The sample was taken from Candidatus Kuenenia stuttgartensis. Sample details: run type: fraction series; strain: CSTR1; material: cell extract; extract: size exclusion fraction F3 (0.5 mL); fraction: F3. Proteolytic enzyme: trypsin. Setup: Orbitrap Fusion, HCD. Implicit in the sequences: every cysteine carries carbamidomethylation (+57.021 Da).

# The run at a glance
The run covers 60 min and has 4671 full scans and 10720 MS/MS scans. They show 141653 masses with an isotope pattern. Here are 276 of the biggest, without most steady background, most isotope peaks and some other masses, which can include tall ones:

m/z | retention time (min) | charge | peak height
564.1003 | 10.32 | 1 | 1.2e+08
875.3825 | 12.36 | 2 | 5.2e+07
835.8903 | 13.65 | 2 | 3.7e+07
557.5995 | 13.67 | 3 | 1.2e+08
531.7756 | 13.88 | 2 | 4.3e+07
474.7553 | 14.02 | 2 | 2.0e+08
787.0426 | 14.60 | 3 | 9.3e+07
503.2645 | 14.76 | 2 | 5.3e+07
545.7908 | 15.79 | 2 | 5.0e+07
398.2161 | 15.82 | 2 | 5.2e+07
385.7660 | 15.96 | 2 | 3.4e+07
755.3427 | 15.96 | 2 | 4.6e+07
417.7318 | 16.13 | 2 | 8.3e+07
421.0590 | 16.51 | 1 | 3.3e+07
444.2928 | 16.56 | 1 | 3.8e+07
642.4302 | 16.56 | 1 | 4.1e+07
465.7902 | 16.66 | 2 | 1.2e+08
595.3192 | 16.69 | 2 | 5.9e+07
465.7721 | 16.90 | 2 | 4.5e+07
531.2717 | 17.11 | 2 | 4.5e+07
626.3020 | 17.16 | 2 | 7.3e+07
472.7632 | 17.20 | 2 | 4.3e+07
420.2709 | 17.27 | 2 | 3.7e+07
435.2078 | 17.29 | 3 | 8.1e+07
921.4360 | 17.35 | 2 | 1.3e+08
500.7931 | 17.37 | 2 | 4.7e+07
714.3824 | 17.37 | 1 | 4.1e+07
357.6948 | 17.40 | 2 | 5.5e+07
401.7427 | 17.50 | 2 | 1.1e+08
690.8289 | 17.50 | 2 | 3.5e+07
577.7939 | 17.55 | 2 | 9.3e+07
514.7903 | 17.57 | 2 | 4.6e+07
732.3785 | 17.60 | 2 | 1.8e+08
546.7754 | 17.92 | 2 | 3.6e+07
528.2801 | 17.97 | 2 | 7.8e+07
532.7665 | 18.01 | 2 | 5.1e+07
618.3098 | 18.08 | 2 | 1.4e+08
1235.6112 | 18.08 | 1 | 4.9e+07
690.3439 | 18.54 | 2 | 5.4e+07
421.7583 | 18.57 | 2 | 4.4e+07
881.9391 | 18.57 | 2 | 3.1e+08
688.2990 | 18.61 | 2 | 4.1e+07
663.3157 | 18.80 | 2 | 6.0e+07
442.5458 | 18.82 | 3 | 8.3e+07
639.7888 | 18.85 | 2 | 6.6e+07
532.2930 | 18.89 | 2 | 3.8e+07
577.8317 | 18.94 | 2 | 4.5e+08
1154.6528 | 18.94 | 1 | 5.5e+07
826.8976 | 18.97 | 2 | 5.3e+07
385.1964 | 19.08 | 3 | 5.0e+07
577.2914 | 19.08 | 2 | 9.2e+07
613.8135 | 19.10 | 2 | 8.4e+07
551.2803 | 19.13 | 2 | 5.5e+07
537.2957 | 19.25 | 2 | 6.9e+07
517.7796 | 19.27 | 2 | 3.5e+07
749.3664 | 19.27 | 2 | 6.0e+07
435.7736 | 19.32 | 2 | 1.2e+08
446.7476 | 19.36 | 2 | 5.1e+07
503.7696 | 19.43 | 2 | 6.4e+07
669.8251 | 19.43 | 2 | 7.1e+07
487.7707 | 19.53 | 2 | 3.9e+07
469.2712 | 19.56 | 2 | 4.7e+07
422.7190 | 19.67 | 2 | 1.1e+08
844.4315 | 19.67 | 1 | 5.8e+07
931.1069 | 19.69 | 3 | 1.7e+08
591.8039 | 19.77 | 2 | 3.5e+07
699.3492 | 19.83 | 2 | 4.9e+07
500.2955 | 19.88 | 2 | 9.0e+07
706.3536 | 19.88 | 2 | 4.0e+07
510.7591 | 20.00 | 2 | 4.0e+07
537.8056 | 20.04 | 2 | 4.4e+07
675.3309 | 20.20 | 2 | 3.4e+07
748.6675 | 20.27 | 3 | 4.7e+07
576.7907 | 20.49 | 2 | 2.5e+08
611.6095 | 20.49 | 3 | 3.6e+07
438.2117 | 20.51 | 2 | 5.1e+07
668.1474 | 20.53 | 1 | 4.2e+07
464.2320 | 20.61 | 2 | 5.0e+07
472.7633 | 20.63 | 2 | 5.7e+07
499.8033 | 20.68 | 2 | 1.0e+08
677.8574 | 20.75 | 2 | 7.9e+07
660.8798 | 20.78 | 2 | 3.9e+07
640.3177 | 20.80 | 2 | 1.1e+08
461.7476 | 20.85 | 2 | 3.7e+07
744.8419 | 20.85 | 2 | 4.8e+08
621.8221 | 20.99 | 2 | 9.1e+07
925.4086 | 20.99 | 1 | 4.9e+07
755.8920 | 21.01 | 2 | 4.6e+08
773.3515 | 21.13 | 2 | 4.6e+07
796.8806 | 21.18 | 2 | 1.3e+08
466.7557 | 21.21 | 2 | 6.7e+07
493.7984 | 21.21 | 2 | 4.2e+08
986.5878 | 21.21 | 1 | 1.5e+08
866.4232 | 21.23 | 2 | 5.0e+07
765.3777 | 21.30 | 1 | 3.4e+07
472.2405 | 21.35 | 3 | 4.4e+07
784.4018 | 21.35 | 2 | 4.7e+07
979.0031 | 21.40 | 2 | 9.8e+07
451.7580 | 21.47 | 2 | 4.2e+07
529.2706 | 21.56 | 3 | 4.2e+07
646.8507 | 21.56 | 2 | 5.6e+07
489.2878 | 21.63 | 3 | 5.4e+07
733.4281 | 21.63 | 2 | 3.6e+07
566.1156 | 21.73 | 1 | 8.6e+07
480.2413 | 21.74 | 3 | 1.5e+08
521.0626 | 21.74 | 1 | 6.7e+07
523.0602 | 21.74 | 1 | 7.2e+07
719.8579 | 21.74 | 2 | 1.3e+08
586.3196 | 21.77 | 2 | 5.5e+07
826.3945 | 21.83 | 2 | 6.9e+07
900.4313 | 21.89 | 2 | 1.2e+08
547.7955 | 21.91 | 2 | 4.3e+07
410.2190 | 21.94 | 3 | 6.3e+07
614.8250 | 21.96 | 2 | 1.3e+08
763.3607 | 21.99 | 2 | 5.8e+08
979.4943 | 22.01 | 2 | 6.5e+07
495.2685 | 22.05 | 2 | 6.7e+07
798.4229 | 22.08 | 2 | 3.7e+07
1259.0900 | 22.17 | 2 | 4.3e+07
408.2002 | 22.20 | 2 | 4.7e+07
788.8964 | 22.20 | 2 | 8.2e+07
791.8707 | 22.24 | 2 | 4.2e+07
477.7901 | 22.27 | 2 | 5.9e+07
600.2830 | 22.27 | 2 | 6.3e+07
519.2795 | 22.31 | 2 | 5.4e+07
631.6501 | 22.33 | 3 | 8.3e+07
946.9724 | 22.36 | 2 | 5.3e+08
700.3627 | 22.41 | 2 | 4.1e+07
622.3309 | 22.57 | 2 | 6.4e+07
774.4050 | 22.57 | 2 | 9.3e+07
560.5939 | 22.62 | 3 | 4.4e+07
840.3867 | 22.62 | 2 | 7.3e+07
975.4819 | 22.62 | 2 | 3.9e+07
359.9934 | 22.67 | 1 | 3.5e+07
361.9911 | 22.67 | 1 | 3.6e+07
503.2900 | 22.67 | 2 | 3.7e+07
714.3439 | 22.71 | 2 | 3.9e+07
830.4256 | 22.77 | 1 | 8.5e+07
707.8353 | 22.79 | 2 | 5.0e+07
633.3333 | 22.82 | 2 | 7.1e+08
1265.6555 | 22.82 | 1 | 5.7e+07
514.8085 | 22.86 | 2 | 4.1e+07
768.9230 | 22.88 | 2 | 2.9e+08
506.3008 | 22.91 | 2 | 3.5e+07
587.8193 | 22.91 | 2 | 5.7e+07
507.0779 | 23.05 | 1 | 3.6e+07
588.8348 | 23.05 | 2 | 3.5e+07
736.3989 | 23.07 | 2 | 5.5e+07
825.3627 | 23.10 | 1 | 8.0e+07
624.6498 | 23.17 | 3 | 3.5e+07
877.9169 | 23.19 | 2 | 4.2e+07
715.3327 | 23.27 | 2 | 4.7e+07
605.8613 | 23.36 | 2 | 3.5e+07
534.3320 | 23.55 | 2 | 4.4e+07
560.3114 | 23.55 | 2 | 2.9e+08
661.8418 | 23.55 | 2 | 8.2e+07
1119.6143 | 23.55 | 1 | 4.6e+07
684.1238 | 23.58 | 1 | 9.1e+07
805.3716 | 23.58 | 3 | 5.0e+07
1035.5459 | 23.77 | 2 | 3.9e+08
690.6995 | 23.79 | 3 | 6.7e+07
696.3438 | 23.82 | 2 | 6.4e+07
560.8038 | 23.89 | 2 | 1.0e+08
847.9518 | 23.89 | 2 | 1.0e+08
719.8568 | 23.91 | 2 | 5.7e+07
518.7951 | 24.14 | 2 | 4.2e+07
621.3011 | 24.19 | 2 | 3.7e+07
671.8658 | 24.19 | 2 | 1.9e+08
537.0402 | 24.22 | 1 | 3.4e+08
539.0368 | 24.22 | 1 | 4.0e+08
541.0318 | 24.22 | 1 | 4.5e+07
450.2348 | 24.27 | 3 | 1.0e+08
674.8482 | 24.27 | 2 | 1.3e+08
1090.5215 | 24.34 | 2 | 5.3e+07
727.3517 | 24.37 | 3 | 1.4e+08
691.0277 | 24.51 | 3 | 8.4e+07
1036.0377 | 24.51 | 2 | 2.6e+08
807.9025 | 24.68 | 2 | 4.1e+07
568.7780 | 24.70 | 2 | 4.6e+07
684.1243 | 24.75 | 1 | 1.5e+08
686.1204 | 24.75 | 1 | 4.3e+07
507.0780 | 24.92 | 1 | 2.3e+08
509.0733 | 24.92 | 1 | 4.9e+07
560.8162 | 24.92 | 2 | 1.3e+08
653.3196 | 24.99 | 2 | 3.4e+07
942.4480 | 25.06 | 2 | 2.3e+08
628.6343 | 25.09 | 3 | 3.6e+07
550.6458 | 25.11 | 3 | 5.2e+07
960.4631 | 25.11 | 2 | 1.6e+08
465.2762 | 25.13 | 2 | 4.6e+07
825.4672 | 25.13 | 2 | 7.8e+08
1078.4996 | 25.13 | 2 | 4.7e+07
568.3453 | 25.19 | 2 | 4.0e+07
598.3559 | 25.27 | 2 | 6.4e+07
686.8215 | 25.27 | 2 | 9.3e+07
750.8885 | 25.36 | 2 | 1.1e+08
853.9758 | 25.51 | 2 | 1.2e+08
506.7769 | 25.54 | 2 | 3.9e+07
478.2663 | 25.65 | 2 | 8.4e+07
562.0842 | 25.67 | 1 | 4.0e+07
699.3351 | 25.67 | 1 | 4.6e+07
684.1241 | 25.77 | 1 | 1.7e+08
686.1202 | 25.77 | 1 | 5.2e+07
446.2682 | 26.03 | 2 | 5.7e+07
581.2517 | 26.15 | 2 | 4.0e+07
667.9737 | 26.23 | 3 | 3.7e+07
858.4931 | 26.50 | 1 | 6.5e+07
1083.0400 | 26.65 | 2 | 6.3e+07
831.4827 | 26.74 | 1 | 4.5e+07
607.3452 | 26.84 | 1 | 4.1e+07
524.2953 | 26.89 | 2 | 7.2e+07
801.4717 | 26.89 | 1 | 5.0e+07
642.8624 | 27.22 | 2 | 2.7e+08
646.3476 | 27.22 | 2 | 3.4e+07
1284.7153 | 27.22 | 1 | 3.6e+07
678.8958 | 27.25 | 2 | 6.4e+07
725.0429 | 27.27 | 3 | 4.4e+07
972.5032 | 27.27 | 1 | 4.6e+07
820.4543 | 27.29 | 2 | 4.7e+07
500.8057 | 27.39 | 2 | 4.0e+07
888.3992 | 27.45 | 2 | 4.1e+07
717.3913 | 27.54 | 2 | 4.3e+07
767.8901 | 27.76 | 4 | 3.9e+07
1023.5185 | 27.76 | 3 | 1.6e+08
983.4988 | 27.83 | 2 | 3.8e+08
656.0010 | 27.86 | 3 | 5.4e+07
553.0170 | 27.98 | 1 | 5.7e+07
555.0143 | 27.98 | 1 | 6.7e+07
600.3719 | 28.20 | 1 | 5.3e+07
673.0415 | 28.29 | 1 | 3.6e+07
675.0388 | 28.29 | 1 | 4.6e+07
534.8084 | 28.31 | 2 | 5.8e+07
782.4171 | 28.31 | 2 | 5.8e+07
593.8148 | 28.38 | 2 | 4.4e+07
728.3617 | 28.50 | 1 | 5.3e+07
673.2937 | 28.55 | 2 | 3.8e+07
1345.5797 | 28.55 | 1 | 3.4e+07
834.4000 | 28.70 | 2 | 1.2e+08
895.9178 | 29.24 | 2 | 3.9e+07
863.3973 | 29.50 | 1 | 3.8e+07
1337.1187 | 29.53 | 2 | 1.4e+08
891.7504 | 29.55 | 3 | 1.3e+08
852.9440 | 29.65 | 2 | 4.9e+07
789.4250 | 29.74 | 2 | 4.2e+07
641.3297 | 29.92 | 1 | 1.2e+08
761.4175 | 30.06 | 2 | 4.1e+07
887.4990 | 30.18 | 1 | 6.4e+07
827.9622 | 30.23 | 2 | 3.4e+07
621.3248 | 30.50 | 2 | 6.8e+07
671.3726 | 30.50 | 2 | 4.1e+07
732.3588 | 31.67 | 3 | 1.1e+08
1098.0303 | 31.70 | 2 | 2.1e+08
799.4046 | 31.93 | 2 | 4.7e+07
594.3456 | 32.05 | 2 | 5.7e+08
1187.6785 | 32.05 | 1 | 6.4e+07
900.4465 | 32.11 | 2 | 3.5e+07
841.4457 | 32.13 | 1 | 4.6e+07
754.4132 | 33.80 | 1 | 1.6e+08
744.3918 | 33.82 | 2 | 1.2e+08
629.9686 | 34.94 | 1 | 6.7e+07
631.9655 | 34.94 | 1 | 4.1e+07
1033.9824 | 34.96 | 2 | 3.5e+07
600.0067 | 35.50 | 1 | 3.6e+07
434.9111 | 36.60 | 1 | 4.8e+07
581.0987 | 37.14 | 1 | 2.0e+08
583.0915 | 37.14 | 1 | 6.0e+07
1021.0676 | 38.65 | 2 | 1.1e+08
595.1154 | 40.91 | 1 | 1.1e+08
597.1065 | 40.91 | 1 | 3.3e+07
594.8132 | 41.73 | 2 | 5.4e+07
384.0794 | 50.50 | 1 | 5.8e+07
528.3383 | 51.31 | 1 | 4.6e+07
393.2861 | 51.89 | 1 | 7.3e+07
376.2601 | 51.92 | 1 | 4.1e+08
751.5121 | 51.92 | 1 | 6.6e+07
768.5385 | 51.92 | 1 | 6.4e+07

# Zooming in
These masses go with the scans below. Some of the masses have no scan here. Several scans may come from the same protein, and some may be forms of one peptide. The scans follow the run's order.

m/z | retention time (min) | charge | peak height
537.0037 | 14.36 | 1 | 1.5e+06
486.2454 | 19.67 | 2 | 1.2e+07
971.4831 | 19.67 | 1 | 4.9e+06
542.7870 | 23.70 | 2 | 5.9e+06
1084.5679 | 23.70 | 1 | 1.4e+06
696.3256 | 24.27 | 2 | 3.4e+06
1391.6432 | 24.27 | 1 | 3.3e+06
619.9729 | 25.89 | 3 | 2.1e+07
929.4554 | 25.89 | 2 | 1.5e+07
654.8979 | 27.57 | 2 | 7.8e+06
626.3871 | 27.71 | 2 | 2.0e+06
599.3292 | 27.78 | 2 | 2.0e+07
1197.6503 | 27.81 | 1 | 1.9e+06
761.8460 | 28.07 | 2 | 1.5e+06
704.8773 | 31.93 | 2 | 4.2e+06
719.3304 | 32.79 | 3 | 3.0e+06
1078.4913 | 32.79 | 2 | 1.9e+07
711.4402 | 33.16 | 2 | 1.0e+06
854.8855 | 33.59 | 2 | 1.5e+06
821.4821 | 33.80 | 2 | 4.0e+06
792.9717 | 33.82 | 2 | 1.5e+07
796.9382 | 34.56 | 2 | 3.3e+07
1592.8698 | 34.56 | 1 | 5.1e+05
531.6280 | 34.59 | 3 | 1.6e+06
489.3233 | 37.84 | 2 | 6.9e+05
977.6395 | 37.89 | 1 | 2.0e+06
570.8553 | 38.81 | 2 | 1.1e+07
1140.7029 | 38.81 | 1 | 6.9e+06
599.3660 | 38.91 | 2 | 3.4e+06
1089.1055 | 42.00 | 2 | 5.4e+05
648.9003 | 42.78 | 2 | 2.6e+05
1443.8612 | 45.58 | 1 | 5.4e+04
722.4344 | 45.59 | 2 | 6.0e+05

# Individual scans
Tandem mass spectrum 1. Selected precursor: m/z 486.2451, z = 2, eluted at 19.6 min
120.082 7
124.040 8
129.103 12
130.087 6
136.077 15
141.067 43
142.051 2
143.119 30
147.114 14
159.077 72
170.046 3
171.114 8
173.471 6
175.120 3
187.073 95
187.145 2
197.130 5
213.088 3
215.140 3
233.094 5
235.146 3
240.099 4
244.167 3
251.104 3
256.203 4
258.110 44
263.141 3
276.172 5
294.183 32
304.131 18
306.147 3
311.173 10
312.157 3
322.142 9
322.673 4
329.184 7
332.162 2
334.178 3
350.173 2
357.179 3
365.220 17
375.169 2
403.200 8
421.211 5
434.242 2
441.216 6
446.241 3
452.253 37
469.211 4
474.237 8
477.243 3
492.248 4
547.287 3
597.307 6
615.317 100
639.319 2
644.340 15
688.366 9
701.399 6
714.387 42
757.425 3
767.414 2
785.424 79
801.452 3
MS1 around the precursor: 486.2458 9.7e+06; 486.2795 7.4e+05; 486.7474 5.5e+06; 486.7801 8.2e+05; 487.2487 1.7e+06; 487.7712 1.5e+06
Call: GEAVYSAFK
How sure: almost certain, 99%
Other candidates: nothing close
Peak assignments:
y1	147.114
y2	294.183
y3	365.220
y4	452.253
y5	615.317
y6	714.387
y7	785.424
b2	187.073
b3	258.110
b4	357.179
y1-H2O	129.103
y1-NH3	130.087
y2-H2O	276.172
y4-H2O	434.242
y5-H2O	597.307
y7-H2O	767.414
b3-H2O	240.099
a2	159.077
a4	329.184
p-H2O++	477.243
internal AV-CO	143.119
internal AV	171.114
internal YS-H2O	233.094
internal VY-CO	235.146
internal YS	251.104
internal VY	263.141
internal YSA-H2O	304.131
internal SAF	306.147
internal YSA	322.142
internal VYS-H2O	332.162
internal AVY	334.178
internal VYS	350.173
internal AVYS	421.211
internal YSAF	469.211
immonium F	120.082
immonium Y	136.077

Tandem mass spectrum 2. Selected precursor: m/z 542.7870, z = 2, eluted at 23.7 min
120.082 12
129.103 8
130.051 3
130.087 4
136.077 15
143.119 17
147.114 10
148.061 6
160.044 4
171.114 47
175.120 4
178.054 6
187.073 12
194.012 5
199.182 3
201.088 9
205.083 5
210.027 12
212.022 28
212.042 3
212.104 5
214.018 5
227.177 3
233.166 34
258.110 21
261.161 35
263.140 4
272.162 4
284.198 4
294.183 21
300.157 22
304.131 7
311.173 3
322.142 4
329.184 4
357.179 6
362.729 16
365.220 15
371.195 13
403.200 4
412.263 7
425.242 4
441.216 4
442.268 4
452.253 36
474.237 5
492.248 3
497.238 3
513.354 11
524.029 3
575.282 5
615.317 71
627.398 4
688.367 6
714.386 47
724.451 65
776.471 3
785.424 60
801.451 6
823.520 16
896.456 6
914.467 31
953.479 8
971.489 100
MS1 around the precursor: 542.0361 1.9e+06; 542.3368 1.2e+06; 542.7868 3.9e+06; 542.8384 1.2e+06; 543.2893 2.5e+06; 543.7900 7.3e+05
Compared with scan 1, the neutral mass is about 113.08 Da heavier. The peaks in common include scan 1's y1, y2, y3, y4, y5, y6 and y7. Moved by the same mass: that scan's b2 to 300.157 (b3 here), b3 to 371.195 (b4 here).
Call: LGEAVYSAFK
How sure: almost certain, 99%
Other candidates: nothing close
Peak assignments:
y1	147.114
y2	294.183
y3	365.220
y4	452.253
y5	615.317
y6	714.386
y7	785.424
y8	914.467
y9	971.489
b2	171.114
b3	300.157
b4	371.195
y1-H2O	129.103
y1-NH3	130.087
y8-H2O	896.456
y9-H2O	953.479
a2	143.119
a3	272.162
internal GE	187.073
internal EA	201.088
internal GEA	258.110
internal VY	263.140
internal YSA-H2O	304.131
internal YSA	322.142
internal GEAV	357.179
immonium F	120.082
immonium Y	136.077

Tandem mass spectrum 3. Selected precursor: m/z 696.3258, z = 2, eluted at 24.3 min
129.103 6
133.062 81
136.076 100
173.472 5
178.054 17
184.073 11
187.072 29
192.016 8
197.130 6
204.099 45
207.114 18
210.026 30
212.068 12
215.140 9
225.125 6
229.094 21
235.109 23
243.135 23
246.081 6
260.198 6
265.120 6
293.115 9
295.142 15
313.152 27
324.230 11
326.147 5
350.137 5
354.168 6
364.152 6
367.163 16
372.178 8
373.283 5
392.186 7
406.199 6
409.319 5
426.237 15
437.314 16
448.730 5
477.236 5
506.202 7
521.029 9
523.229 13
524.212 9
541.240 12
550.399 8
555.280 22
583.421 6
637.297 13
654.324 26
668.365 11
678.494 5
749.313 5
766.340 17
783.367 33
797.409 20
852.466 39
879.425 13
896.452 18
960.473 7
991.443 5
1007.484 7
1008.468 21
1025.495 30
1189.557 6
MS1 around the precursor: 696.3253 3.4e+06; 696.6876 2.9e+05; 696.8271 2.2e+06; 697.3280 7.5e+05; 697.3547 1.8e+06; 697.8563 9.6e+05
Call: NNPSQIELEYAN
How sure: almost certain, 99%
Other candidates: nothing close
Peak assignments:
y1	133.062
y2	204.099
y3	367.163
b2	229.094
b3	326.147
b5	541.240
b6	654.324
b7	783.367
b8	896.452
b9	1025.495
y2-NH3	187.072
y3-NH3	350.137
b2-NH3	212.068
b5-H2O	523.229
b5-NH3	524.212
b6-NH3	637.297
b7-NH3	766.340
b8-NH3	879.425
b9-H2O	1007.484
b9-NH3	1008.468
internal YA-CO	207.114
internal IE-CO	215.140
internal IE-H2O	225.125
internal YA	235.109
internal IE	243.135
internal EY-CO	265.120
internal EY	293.115
internal PSQ-H2O	295.142
internal PSQ	313.152
internal ELE-H2O	354.168
internal EYA	364.152
internal ELE	372.178
internal LEY	406.199
internal PSQI	426.237
internal LEYA	477.236
internal PSQIE	555.280
internal PSQIEL	668.365
immonium Y	136.076

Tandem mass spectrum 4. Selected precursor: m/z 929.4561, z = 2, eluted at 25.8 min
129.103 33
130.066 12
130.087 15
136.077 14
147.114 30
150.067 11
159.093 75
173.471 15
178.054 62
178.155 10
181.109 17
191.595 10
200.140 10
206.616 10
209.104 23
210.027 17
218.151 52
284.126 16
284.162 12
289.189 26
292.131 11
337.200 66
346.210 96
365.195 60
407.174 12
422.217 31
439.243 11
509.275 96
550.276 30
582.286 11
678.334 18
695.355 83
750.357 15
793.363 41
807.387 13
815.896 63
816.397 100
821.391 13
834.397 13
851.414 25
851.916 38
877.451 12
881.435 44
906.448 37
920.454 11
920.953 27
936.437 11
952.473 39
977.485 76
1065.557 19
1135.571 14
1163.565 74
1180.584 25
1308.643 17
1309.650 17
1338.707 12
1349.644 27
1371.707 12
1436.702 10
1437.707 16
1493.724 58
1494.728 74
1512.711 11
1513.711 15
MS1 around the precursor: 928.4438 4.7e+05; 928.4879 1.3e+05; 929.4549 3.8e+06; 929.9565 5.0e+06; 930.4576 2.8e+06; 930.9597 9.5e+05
Call: GVAHGQQDIAWWYGAAK
How sure: almost certain, 99%
Other candidates: nothing close
Peak assignments:
y1	147.114
y2	218.151
y3	289.189
y4	346.210
y5	509.275
y6	695.355
y7	881.435
y8	952.473
y9	1065.557
y10	1180.584
y11	1308.643
y12	1436.702
y13	1493.724
y14++	815.896
y15++	851.414
b4	365.195
b5	422.217
b6	550.276
b7	678.334
b8	793.363
b9	906.448
b10	977.485
b11	1163.565
b11++	582.286
b12	1349.644
b13	1512.711
y1-NH3	130.087
y14-NH3++	807.387
a2	129.103
a3	200.140
a4	337.200
a11	1135.571
p-H2O++	920.454
p-NH3++	920.953
internal AH-CO	181.109
internal AH	209.104
internal YGA	292.131
internal WYG	407.174
immonium Y	136.077
immonium W	159.093
y14++ 13C	816.397
y15++ 13C	851.916
y11 13C	1309.650
y12 13C	1437.707
y13 13C	1494.728
b13 13C	1513.711

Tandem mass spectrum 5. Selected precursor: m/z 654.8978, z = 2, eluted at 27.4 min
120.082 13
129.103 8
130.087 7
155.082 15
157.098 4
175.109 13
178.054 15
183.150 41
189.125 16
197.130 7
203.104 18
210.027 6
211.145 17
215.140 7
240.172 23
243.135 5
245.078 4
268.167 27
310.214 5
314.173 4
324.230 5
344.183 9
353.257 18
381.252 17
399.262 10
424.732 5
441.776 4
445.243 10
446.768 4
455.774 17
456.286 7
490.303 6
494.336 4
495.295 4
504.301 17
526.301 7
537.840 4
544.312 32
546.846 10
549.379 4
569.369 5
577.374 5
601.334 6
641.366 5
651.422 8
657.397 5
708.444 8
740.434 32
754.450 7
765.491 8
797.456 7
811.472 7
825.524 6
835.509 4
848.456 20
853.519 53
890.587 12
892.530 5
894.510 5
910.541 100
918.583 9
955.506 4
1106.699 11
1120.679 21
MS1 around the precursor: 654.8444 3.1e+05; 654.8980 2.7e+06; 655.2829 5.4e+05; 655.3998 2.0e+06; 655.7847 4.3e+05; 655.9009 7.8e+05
Call: TTGGKVPVIGPILG
How sure: almost certain, 99%
Other candidates: nothing close
Peak assignments:
y2	189.125
y4	399.262
y5	456.286
y6	569.369
y8	765.491
y12	1106.699
b2	203.104
b5	445.243
b6	544.312
b7	641.366
b8	740.434
b9	853.519
b10	910.541
b10++	455.774
b11++	504.301
b12	1120.679
y4-H2O	381.252
b6-H2O	526.301
b9-H2O	835.509
b10-H2O	892.530
b10-H2O++	446.768
b11-H2O++	495.295
a2	175.109
a9	825.524
internal GP	155.082
internal PI-CO	183.150
internal VP	197.130
internal PI	211.145
internal IGP	268.167
internal PVI	310.214
internal PIL	324.230
internal PVIGPI	577.374

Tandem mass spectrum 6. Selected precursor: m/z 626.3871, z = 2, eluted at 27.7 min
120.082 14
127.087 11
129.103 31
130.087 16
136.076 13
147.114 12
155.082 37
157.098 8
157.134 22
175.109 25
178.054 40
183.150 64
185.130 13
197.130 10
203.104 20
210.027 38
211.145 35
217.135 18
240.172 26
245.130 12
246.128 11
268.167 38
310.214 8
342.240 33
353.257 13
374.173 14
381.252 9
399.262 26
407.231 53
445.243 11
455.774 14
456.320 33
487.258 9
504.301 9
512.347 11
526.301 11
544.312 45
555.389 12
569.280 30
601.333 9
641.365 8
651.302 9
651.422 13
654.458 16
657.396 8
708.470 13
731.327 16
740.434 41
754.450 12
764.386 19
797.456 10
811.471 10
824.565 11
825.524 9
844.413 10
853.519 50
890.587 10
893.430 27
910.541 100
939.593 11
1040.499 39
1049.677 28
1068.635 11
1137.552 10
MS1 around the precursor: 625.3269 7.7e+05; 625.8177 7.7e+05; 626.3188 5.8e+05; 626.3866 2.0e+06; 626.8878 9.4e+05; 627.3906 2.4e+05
Against scan 5, this peptide measures about 57.02 Da lighter. The peaks in common include scan 5's b5, b6, b7, b8, b9, b10, b10++ and b11++. Moved by the same mass: scan 5's y4 to 342.240 (y3 here), y5 to 399.262 (y4 here), y6 to 512.347 (y5 here), y8 to 708.470 (y7 here), y12 to 1049.677 (y11 here).
Call: TTGGKVPVIGPIL
How sure: almost certain, 99%
Other candidates: nothing close
Peak assignments:
y3	342.240
y4	399.262
y5	512.347
y7	708.470
y11	1049.677
b2	203.104
b5	445.243
b6	544.312
b7	641.365
b8	740.434
b9	853.519
b10	910.541
b10++	455.774
b11++	504.301
y4-H2O	381.252
b6-H2O	526.301
a2	175.109
a9	825.524
internal IGP	268.167
internal PVI	310.214

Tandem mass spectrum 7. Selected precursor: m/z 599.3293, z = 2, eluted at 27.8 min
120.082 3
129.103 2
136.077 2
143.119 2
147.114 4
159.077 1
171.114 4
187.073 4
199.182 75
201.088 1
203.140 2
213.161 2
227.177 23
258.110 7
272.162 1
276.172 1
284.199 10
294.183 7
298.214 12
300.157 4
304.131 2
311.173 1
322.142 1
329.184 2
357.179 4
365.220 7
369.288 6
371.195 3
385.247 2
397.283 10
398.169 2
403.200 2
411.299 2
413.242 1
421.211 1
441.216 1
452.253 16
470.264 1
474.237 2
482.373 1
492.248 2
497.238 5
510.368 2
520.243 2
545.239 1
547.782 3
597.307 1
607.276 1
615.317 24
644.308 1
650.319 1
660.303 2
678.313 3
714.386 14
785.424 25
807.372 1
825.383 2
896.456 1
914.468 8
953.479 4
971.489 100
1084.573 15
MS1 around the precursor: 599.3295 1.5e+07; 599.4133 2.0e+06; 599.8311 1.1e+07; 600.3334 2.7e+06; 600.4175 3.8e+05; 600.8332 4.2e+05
Compared with scan 2, this peptide measures about 113.08 Da heavier. Recurring here: that scan's y2, y3, y4, y5, y6, y7, y8 and y9. Moved by the same mass: scan 2's b2 to 284.199 (b3 here), b3 to 413.242 (b4 here).
Call: LLGEAVYSAFK
How sure: almost certain, 99%
Other candidates: nothing close
Peak assignments:
y1	147.114
y2	294.183
y3	365.220
y4	452.253
y5	615.317
y6	714.386
y7	785.424
y8	914.468
y9	971.489
y10	1084.573
b2	227.177
b3	284.199
b4	413.242
y1-H2O	129.103
y2-H2O	276.172
y5-H2O	597.307
y8-H2O	896.456
y9-H2O	953.479
a2	199.182
a4	385.247
internal LG-CO	143.119
internal SA	159.077
internal LG	171.114
internal GE	187.073
internal EA	201.088
internal GEA	258.110
internal LGE	300.157
internal YSA-H2O	304.131
internal YSA	322.142
internal GEAV	357.179
internal LGEA	371.195
internal AVYS	421.211
immonium F	120.082
immonium Y	136.077

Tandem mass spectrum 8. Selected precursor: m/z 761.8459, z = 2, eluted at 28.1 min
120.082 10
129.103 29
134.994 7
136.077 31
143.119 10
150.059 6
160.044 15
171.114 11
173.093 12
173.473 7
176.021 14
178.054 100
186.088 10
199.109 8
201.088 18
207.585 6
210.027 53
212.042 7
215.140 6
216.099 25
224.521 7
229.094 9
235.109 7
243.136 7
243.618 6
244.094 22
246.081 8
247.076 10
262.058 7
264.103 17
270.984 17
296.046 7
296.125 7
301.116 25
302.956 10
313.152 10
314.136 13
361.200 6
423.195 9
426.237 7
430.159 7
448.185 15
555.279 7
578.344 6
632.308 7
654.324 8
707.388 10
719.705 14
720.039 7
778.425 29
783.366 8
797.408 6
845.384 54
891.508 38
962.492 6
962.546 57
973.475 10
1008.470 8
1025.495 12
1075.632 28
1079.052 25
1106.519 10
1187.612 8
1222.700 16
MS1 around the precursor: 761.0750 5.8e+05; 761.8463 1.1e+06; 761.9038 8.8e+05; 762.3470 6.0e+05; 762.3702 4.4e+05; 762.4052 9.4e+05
Against scan 3, the neutral mass is about 131.04 Da heavier. Shared peaks include that scan's b2, b6, b7 and b9. Shifted by that mass: that scan's y1 to 264.103 (y2 here).
Call: NNPSQIELEYANM
How sure: highly likely, 90%
Other candidates: nothing close
Peak assignments:
y1	150.059
y2	264.103
b2	229.094
b6	654.324
b7	783.366
b9	1025.495
y2-NH3	247.076
b9-NH3	1008.470
immonium Y	136.077

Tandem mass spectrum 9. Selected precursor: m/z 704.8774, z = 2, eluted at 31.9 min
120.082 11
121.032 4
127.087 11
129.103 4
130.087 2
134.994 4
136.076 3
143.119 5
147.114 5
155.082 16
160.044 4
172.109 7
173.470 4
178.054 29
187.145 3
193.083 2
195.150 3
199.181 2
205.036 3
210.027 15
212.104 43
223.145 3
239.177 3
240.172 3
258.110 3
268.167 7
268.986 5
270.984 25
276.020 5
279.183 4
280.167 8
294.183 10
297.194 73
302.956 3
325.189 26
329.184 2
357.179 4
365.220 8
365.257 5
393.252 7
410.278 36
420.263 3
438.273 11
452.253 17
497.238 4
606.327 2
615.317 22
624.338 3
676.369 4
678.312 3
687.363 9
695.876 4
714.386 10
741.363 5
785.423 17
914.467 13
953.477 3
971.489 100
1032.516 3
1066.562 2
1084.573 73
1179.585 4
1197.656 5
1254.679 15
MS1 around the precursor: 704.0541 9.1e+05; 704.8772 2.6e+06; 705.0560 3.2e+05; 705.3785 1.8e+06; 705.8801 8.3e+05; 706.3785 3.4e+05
Against scan 7, the neutral mass is about 211.10 Da heavier. The peaks in common include that scan's y3, y4, y5, y6, y7, y8, y9 and y10. Moved by the same mass: that scan's b2 to 438.273 (b5 here), b4 to 624.338 (b7 here).
Call: GPGLLGEAVYSAFK
How sure: almost certain, 99%
Other candidates: nothing close
Peak assignments:
y1	147.114
y2	294.183
y3	365.220
y4	452.253
y5	615.317
y6	714.386
y7	785.423
y8	914.467
y9	971.489
y10	1084.573
y11	1197.656
y12	1254.679
y13++	676.369
b2	155.082
b3	212.104
b4	325.189
b5	438.273
b7	624.338
y1-H2O	129.103
y1-NH3	130.087
y9-H2O	953.477
y10-H2O	1066.562
b5-H2O	420.263
b7-H2O	606.327
a2	127.087
a4	297.194
a5	410.278
p-H2O++	695.876
internal GEA	258.110
internal PGL	268.167
internal GEAV	357.179
immonium F	120.082
immonium Y	136.076

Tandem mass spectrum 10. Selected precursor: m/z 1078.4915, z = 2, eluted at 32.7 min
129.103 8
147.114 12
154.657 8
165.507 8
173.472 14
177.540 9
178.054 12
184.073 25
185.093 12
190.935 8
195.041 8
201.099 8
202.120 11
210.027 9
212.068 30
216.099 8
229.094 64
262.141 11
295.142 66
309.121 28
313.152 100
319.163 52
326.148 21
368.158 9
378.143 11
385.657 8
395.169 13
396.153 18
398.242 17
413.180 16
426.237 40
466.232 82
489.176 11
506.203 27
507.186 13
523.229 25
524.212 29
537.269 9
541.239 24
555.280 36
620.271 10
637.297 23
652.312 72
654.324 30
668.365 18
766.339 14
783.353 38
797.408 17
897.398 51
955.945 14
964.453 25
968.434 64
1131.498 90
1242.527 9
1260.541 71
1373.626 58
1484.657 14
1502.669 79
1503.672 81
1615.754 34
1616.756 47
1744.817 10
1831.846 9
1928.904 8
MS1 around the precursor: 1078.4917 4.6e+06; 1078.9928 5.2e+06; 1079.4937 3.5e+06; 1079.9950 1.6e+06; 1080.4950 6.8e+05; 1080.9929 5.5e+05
Against scan 8, the neutral mass is about 633.29 Da heavier. The peaks in common include that scan's b2 and b6. Shifted by that mass: scan 8's y2 to 897.398 (y7 here).
Call: NNPSQIELEYANMWFGDK
How sure: almost certain, 99%
Other candidates: nothing close
Peak assignments:
y1	147.114
y2	262.141
y3	319.163
y4	466.232
y5	652.312
y7	897.398
y8	968.434
y9	1131.498
y10	1260.541
y12	1502.669
y13	1615.754
y16++	964.453
b2	229.094
b3	326.148
b4	413.180
b5	541.239
b6	654.324
y1-H2O	129.103
y10-H2O	1242.527
y12-H2O	1484.657
y16-NH3++	955.945
b2-NH3	212.068
b3-NH3	309.121
b4-H2O	395.169
b4-NH3	396.153
b5-H2O	523.229
b5-NH3	524.212
b6-NH3	637.297
b7-NH3	766.339
a2	201.099
internal PS	185.093
internal SQ	216.099
internal PSQ-H2O	295.142
internal PSQ	313.152
internal PSQI	426.237
internal WFGD	506.203
internal PSQIE	555.280
internal PSQIEL	668.365
y12 13C	1503.672
y13 13C	1616.756

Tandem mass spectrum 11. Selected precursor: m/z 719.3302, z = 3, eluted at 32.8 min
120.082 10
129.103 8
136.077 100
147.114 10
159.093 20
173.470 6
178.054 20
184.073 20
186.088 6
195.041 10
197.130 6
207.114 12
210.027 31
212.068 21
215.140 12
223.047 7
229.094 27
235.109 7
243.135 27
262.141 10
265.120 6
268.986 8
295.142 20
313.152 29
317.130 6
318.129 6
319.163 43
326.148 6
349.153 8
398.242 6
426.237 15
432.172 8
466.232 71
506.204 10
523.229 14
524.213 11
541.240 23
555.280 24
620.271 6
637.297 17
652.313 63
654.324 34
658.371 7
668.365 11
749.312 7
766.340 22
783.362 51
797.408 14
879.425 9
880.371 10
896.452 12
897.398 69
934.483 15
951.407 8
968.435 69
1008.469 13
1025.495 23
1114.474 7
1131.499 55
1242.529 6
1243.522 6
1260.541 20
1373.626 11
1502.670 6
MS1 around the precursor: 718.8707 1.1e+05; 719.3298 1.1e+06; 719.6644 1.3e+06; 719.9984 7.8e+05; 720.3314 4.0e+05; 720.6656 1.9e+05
Same neutral mass as scan 10, at another charge and at about the same time. Shared peaks include scan 10's y3, y4, y5, y7, y8, y9, y10 and y12.
Call: NNPSQIELEYANMWFGDK
How sure: almost certain, 99%
Other candidates: nothing close
Peak assignments:
y1	147.114
y2	262.141
y3	319.163
y4	466.232
y5	652.313
y7	897.398
y8	968.435
y9	1131.499
y10	1260.541
y12	1502.670
b2	229.094
b3	326.148
b5	541.240
b6	654.324
b7	783.362
b8	896.452
b9	1025.495
y1-H2O	129.103
y7-NH3	880.371
y8-NH3	951.407
y9-NH3	1114.474
y10-H2O	1242.529
y10-NH3	1243.522
b2-NH3	212.068
b5-H2O	523.229
b5-NH3	524.213
b6-NH3	637.297
b7-NH3	766.340
b8-NH3	879.425
b9-NH3	1008.469
internal AN	186.088
internal YA-CO	207.114
internal IE-CO	215.140
internal YA	235.109
internal IE	243.135
internal PSQ-H2O	295.142
internal PSQ	313.152
internal ANM	317.130
internal MW	318.129
internal YAN	349.153
internal PSQI	426.237
internal NMW	432.172
internal WFGD	506.204
internal PSQIE	555.280
internal PSQIEL	668.365
immonium F	120.082
immonium Y	136.077
immonium W	159.093

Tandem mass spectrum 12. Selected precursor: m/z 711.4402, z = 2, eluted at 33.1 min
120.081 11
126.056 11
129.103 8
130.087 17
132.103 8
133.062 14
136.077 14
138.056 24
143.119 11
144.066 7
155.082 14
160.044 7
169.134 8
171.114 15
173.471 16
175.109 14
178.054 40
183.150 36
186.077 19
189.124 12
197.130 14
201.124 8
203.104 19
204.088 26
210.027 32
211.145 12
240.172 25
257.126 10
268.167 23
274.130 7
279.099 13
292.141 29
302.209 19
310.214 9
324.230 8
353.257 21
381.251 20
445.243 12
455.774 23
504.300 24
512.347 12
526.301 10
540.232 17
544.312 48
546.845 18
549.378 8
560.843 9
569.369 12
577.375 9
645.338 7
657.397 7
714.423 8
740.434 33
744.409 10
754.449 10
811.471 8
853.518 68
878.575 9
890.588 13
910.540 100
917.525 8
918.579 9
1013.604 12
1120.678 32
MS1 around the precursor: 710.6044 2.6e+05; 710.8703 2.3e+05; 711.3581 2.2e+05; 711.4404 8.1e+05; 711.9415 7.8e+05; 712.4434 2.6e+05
Relative to scan 5, the neutral mass is about 113.08 Da heavier. The peaks in common include that scan's b5, b6, b8, b9, b10, b10++, b11++ and b12. Shifted by that mass: that scan's y2 to 302.209 (y3 here), y4 to 512.347 (y5 here), y5 to 569.369 (y6 here), y8 to 878.575 (y9 here).
Call: TTGGKVPVIGPILGL
How sure: almost certain, 99%
Other candidates: nothing close
Peak assignments:
y1	132.103
y2	189.124
y3	302.209
y5	512.347
y6	569.369
y9	878.575
b2	203.104
b5	445.243
b6	544.312
b8	740.434
b9	853.518
b10	910.540
b10++	455.774
b11++	504.300
b12	1120.678
b12++	560.843
y2-H2O	171.114
b6-H2O	526.301
a2	175.109
internal GP	155.082
internal VP-CO	169.134
internal PI-CO	183.150
internal VP	197.130
internal PI	211.145
internal IGP	268.167
internal PVI	310.214
internal PIL	324.230
internal IGPI	381.251
internal PVIGPI	577.375

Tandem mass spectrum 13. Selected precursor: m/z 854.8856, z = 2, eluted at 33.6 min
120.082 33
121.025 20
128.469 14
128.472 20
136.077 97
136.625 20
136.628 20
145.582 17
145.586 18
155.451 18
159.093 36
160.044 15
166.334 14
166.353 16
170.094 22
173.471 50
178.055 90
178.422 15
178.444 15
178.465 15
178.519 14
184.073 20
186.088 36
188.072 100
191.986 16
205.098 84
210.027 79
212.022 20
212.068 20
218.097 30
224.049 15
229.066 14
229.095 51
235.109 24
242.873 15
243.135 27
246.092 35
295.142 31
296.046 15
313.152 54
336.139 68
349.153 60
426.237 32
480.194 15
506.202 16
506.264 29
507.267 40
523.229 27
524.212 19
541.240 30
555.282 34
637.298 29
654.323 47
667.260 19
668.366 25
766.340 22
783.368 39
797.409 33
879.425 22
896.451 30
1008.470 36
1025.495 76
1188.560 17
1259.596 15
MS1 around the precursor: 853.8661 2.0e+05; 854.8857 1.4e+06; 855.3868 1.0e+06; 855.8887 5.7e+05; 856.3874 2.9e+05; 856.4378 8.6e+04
Relative to scan 8, this peptide measures about 186.08 Da heavier. Shared peaks include scan 8's b2, b6, b7 and b9. Moved by the same mass: scan 8's y1 to 336.139 (y2 here).
Call: NNPSQIELEYANMW
How sure: almost certain, 99%
Other candidates: nothing close
Peak assignments:
y1	205.098
y2	336.139
b2	229.095
b5	541.240
b6	654.323
b7	783.368
b8	896.451
b9	1025.495
b10	1188.560
b11	1259.596
y5-NH3	667.260
b2-NH3	212.068
b5-H2O	523.229
b5-NH3	524.212
b6-NH3	637.298
b7-NH3	766.340
b8-NH3	879.425
b9-NH3	1008.470
internal PSQ-H2O	295.142
internal PSQ	313.152
internal YAN	349.153
internal PSQI	426.237
internal YANM	480.194
internal PSQIE	555.282
internal PSQIEL	668.366
immonium Y	136.077
immonium W	159.093

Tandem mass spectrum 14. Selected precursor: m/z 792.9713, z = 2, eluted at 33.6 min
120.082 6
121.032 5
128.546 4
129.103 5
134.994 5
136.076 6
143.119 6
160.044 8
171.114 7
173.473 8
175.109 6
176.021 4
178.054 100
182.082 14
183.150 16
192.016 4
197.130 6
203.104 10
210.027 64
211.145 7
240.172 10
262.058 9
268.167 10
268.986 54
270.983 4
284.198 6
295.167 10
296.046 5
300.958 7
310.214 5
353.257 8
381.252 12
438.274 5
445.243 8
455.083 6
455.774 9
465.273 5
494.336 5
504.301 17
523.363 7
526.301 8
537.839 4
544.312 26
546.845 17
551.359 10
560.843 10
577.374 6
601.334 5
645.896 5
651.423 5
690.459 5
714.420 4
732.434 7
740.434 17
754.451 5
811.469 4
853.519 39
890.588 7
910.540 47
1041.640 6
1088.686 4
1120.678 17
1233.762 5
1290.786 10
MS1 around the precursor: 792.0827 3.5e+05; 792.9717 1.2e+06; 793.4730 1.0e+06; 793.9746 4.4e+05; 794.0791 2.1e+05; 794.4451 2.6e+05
Relative to scan 12, this peptide measures about 163.06 Da heavier. Shared peaks include that scan's b6, b8, b9, b10, b10++, b11++, b12 and b12++. Shifted by that mass: that scan's y1 to 295.167 (y2 here), y3 to 465.273 (y4 here), y6 to 732.434 (y7 here), y9 to 1041.640 (y10 here).
Call: TTGGKVPVIGPILGLY
How sure: almost certain, 99%
Other candidates: nothing close
Peak assignments:
y1	182.082
y2	295.167
y4	465.273
y7	732.434
y10	1041.640
b2	203.104
b5	445.243
b6	544.312
b8	740.434
b9	853.519
b10	910.540
b10++	455.774
b11++	504.301
b12	1120.678
b12++	560.843
b13	1233.762
b14	1290.786
b14++	645.896
b6-H2O	526.301
a2	175.109
internal IGP	268.167
internal ILG	284.198
internal PVI	310.214
internal IGPI	381.252
internal PILGL	494.336
internal PVIGPI	577.374
immonium Y	136.076

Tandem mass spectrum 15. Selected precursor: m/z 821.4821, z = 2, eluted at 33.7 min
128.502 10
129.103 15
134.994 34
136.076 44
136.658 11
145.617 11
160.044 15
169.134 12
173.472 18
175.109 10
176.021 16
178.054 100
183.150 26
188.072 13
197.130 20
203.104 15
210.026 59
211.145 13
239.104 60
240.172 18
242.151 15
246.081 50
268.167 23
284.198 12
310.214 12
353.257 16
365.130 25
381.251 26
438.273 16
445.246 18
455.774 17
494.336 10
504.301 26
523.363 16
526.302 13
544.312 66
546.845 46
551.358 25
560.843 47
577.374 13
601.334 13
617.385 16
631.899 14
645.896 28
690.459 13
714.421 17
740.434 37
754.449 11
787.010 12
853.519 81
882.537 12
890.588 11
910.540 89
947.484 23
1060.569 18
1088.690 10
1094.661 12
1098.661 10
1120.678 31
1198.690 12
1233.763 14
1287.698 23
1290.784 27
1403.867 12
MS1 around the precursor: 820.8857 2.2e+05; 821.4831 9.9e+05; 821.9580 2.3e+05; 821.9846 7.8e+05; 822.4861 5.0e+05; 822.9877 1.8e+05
Compared with scan 14, the neutral mass is about 57.02 Da heavier. The two peak together, so the shorter may have broken off the longer in the ion source. Shared peaks include scan 14's b10, b10++, b11++, b12, b12++, b13, b14 and b14++. Moved by the same mass: scan 14's y1 to 239.104 (y2 here), y10 to 1098.661 (y11 here).
Call: TTGGKVPVIGPILGLYG
How sure: almost certain, 99%
Other candidates: nothing close
Peak assignments:
y2	239.104
y11	1098.661
b2	203.104
b5	445.246
b6	544.312
b8	740.434
b9	853.519
b10	910.540
b10++	455.774
b11++	504.301
b12	1120.678
b12++	560.843
b13	1233.763
b13++	617.385
b14	1290.784
b14++	645.896
b15	1403.867
b6-H2O	526.302
a2	175.109
internal VP-CO	169.134
internal PI-CO	183.150
internal VP	197.130
internal PI	211.145
internal IGP	268.167
internal ILG	284.198
internal PVI	310.214
internal IGPI	381.251
internal PILGL	494.336
internal PVIGPI	577.374
immonium Y	136.076

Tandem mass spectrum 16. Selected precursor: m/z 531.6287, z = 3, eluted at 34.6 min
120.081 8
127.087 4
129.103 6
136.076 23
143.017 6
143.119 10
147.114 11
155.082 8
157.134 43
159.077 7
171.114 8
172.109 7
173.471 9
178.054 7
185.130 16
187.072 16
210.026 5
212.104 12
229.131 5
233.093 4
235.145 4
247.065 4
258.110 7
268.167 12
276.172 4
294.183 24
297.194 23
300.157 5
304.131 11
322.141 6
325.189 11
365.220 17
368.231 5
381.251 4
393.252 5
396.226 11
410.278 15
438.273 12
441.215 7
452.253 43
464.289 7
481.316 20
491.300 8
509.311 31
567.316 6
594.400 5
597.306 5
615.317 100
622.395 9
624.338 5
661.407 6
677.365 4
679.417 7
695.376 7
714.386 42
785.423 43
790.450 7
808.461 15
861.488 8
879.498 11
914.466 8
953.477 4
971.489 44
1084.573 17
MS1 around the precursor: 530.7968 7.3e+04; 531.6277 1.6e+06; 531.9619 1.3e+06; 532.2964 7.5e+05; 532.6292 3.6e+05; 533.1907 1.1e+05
Relative to scan 9, this peptide measures about 184.12 Da heavier. The peaks in common include that scan's y3, y4, y5, y6, y7, y8, y9 and y10. Shifted by that mass: that scan's b3 to 396.226 (b5 here), b4 to 509.311 (b6 here), b5 to 622.395 (b7 here), b7 to 808.461 (b9 here).
Call: ALGPGLLGEAVYSAFK
How sure: almost certain, 99%
Other candidates: nothing close
Peak assignments:
y1	147.114
y2	294.183
y3	365.220
y4	452.253
y5	615.317
y6	714.386
y7	785.423
y8	914.466
y9	971.489
y10	1084.573
b2	185.130
b5	396.226
b6	509.311
b7	622.395
b8	679.417
b9	808.461
b10	879.498
y1-H2O	129.103
y2-H2O	276.172
y5-H2O	597.306
y9-H2O	953.477
b6-H2O	491.300
b8-H2O	661.407
b9-H2O	790.450
b10-H2O	861.488
a2	157.134
a5	368.231
a6	481.316
a7	594.400
internal GP-CO	127.087
internal LG-CO	143.119
internal GP	155.082
internal SA	159.077
internal LG	171.114
internal GE	187.072
internal GPG	212.104
internal GEA	258.110
internal LGP	268.167
internal LGE	300.157
internal YSA-H2O	304.131
internal YSA	322.141
internal LGPG	325.189
internal PGLL	381.251
internal PGLLG	438.273
internal PGLLGE	567.316
immonium F	120.081
immonium Y	136.076

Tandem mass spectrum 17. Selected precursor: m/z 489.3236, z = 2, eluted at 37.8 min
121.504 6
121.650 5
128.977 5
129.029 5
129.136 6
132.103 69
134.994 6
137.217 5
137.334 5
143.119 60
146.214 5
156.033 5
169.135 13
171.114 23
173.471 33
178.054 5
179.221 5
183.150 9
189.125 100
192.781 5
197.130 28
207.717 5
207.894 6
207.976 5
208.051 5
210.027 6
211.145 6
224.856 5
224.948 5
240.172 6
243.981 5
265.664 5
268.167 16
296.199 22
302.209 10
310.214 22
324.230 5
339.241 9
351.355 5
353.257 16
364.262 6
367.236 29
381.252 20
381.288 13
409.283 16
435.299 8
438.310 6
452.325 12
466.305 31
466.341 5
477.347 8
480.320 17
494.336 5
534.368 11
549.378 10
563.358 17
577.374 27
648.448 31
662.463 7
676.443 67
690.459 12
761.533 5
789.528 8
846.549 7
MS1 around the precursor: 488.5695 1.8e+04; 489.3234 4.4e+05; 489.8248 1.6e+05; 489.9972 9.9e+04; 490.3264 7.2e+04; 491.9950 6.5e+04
Relative to scan 12, this peptide measures about 444.23 Da lighter. Recurring here: scan 12's y1, y2 and y3. Moved by the same mass: scan 12's b8 to 296.199 (b3 here), b9 to 409.283 (b4 here), b10 to 466.305 (b5 here), b12 to 676.443 (b7 here).
Call: VPVIGPILGL
How sure: almost certain, 99%
Other candidates: nothing close
Peak assignments:
y1	132.103
y2	189.125
y3	302.209
b2	197.130
b3	296.199
b4	409.283
b5	466.305
b6	563.358
b7	676.443
b8	789.528
b9	846.549
y2-H2O	171.114
a2	169.135
a4	381.288
a5	438.310
a7	648.448
a8	761.533
p-H2O++	480.320
internal PI-CO	183.150
internal PI	211.145
internal IGP	268.167
internal PVI	310.214
internal PIL	324.230
internal PVIG	367.236
internal IGPI	381.252
internal PVIGPI	577.374

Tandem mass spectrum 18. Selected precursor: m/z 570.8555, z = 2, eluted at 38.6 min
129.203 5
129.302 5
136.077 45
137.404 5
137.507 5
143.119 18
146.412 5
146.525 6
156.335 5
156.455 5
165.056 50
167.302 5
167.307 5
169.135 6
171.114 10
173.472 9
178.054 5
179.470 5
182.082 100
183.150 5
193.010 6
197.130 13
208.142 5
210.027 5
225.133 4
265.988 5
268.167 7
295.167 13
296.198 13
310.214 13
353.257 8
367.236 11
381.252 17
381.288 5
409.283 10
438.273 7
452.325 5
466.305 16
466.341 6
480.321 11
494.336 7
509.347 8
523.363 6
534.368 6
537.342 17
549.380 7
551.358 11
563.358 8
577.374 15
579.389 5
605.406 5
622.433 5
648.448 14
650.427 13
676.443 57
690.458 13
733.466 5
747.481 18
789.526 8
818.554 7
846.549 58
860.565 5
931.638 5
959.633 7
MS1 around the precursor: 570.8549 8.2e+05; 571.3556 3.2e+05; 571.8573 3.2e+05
Relative to scan 17, this peptide measures about 163.06 Da heavier. Recurring here: scan 17's b2, b3, b4, b5, b6, b7, b8 and b9. Moved by the same mass: that scan's y1 to 295.167 (y2 here).
Call: VPVIGPILGLY
How sure: almost certain, 98%
Other candidates: nothing close
Peak assignments:
y1	182.082
y2	295.167
b2	197.130
b3	296.198
b4	409.283
b5	466.305
b6	563.358
b7	676.443
b8	789.526
b9	846.549
b10	959.633
a2	169.135
a4	381.288
a7	648.448
a9	818.554
a10	931.638
internal IG-CO	143.119
internal IG	171.114
internal IGP	268.167
internal PVI	310.214
internal PVIG	367.236
internal IGPI	381.252
internal PILGL	494.336
internal PVIGPI	577.374
immonium Y	136.077

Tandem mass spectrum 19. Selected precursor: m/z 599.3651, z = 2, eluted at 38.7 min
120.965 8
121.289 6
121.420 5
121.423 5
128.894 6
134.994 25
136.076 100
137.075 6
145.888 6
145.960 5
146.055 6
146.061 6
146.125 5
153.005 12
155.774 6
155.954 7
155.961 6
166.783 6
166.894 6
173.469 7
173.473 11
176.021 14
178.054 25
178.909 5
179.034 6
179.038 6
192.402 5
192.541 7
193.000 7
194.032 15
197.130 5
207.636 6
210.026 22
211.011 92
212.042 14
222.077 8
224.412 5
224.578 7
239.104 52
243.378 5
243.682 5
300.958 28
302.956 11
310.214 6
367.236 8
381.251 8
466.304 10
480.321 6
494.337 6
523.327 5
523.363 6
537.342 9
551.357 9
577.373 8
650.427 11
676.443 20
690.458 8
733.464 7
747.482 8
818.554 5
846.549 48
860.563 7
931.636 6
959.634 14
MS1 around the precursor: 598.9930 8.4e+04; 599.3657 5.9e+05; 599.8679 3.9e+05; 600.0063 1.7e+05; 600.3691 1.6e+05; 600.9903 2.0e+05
Compared with scan 18, the neutral mass is about 57.02 Da heavier. The peaks in common include scan 18's b2, b5, b7, b9 and b10. Moved by the same mass: that scan's y1 to 239.104 (y2 here).
Call: VPVIGPILGLYG
How sure: more likely than not, 70%
Other candidates: nothing close
Peak assignments:
y2	239.104
b2	197.130
b5	466.304
b7	676.443
b9	846.549
b10	959.634
a9	818.554
a10	931.636
internal PVI	310.214
internal PVIG	367.236
internal IGPI	381.251
internal PILGL	494.337
internal PVIGPI	577.373
immonium Y	136.076

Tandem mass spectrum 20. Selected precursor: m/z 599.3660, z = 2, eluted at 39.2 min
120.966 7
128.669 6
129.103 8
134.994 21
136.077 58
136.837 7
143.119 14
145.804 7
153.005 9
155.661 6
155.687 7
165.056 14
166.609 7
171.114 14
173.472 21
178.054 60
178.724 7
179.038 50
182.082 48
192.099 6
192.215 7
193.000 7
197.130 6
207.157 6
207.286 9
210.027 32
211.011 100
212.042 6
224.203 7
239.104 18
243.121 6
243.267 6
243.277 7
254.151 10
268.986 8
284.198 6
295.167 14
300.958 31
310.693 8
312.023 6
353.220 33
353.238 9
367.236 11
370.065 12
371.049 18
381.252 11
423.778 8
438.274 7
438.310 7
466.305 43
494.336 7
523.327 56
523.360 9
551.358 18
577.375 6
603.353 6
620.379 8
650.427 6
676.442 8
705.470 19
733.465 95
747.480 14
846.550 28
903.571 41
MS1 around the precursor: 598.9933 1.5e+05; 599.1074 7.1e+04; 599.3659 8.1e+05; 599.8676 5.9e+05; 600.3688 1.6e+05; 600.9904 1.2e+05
Against scan 18, this peptide measures about 57.02 Da heavier. The peaks in common include that scan's b2, b5, b7 and b9. Moved by the same mass: scan 18's y1 to 239.104 (y2 here).
Call: VPVIGPILGLYG
How sure: more likely than not, 75%
Other candidates: nothing close
Peak assignments:
y2	239.104
b2	197.130
b5	466.305
b7	676.442
b9	846.550
a5	438.310
immonium Y	136.077

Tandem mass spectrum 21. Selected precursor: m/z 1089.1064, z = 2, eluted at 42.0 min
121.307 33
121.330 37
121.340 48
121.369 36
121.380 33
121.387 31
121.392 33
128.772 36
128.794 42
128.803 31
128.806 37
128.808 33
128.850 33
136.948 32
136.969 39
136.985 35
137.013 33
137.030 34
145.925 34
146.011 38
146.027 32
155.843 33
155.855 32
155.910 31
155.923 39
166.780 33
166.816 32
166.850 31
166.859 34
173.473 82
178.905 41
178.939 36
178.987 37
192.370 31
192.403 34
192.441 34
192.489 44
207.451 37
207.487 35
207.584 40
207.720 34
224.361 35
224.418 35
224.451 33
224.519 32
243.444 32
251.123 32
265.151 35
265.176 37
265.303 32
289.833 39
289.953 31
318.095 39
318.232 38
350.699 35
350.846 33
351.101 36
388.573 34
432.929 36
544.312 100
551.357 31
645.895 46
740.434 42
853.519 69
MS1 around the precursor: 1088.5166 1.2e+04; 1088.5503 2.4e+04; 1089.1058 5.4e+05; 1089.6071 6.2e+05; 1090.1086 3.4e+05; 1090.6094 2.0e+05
Call: TTGGKVPVIGPILGLYGVFMTG
How sure: about even, 45%
Other candidates: nothing close
Peak assignments:
b6	544.312
b8	740.434
b9	853.519
b14++	645.895

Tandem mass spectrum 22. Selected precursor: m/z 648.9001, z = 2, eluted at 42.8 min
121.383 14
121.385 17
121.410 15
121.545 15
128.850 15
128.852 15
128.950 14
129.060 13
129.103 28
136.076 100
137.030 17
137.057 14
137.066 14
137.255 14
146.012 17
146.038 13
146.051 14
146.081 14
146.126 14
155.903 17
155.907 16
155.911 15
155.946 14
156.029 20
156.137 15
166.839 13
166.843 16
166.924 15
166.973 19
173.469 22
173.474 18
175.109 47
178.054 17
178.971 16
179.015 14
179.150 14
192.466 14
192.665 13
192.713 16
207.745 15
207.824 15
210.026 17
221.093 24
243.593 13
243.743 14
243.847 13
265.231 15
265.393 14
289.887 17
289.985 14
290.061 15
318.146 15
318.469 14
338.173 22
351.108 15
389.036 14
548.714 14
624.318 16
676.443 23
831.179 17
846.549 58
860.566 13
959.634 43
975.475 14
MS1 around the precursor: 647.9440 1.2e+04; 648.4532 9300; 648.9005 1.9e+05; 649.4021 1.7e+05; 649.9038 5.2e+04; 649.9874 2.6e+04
Against scan 18, this peptide measures about 156.09 Da heavier. Recurring here: scan 18's b7, b9 and b10. Moved by the same mass: scan 18's y1 to 338.173 (y3 here).
Call: VPVIGPILGLYGV
How sure: more likely than not, 70%
Other candidates: nothing close
Peak assignments:
y2	175.109
y3	338.173
b7	676.443
b9	846.549
b10	959.634
immonium Y	136.076

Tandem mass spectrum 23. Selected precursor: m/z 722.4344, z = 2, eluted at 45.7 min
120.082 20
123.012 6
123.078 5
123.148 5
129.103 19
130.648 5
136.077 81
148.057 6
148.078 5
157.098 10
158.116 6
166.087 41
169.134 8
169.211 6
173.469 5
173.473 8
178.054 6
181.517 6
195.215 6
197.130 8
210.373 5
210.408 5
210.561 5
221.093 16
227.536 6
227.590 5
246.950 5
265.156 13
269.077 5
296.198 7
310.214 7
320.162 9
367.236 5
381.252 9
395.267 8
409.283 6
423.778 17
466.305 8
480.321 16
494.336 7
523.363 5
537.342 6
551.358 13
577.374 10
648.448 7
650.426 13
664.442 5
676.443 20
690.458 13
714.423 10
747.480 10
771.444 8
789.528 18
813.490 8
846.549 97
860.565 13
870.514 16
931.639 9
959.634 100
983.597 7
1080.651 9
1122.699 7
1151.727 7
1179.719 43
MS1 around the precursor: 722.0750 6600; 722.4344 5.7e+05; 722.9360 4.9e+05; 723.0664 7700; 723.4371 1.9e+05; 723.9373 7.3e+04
Compared with scan 18, the neutral mass is about 303.16 Da heavier. The peaks in common include scan 18's b2, b3, b4, b5, b7, b8, b9 and b10.
Call: VPVIGPILGLYGVF
How sure: almost certain, 98%
Other candidates: nothing close
Peak assignments:
y1	166.087
y2	265.156
b2	197.130
b3	296.198
b4	409.283
b5	466.305
b7	676.443
b8	789.528
b9	846.549
b10	959.634
b11	1122.699
b12	1179.719
y1-H2O	148.078
a2	169.134
a7	648.448
a10	931.639
a12	1151.727
internal GV-CO	129.103
internal GV	157.098
internal YG	221.093
internal PVI	310.214
internal YGV	320.162
internal PVIG	367.236
internal IGPI	381.252
internal PILGL	494.336
internal PVIGPI	577.374
immonium F	120.082
immonium Y	136.077

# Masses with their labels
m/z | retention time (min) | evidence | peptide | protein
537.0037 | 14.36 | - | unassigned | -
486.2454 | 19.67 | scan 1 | GEAVYSAFK | hao
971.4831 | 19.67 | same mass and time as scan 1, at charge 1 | GEAVYSAFK | hao
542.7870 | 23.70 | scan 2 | LGEAVYSAFK | hao
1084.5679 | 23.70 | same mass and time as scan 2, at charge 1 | LGEAVYSAFK | hao
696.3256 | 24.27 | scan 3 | NNPSQIELEYAN | hao
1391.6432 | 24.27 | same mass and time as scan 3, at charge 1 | NNPSQIELEYAN | hao
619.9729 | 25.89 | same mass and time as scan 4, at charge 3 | GVAHGQQDIAWWYGAAK | hao
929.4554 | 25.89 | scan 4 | GVAHGQQDIAWWYGAAK | hao
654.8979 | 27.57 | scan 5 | TTGGKVPVIGPILG | hao
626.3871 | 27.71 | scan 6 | TTGGKVPVIGPIL | hao
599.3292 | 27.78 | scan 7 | LLGEAVYSAFK | hao
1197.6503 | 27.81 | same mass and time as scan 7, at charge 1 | LLGEAVYSAFK | hao
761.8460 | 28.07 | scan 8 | NNPSQIELEYANM | hao
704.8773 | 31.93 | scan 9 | GPGLLGEAVYSAFK | hao
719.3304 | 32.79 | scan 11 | NNPSQIELEYANMWFGDK | hao
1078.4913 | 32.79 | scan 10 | NNPSQIELEYANMWFGDK | hao
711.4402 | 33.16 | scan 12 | TTGGKVPVIGPILGL | hao
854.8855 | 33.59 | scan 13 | NNPSQIELEYANMW | hao
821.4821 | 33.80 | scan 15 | TTGGKVPVIGPILGLYG | hao
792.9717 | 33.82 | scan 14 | TTGGKVPVIGPILGLY | hao
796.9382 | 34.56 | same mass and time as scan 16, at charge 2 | ALGPGLLGEAVYSAFK | hao
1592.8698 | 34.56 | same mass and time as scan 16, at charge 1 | ALGPGLLGEAVYSAFK | hao
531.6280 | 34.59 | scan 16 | ALGPGLLGEAVYSAFK | hao
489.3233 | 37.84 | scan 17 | VPVIGPILGL | hao
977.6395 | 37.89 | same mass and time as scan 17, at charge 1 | VPVIGPILGL | hao
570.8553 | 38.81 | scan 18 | VPVIGPILGLY | hao
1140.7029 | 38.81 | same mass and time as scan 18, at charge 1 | VPVIGPILGLY | hao
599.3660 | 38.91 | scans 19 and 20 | VPVIGPILGLYG (uncertain) | hao, if the peptide is right
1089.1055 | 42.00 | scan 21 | TTGGKVPVIGPILGLYGVFMTG (only a guess) | hao, if the peptide is right
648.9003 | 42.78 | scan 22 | VPVIGPILGLYGV (uncertain) | hao, if the peptide is right
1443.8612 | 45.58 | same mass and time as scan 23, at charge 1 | VPVIGPILGLYGVF | hao
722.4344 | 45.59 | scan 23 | VPVIGPILGLYGVF | hao

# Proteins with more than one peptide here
- Scans 1, 2, 3, 4, 5, 6, 7, 8, 9, 10, 11, 12, 13, 14, 15, 16, 17, 18 and 23: 18 peptides of Putative hydroxylamine oxidoreductase hao (hao, Q1Q5N7, Kuenenia stuttgartiensis). These scans cover residues 443-477, 482-499 and 505-521 of its 584 residues. Scans 19, 20, 21 and 22 may belong here too.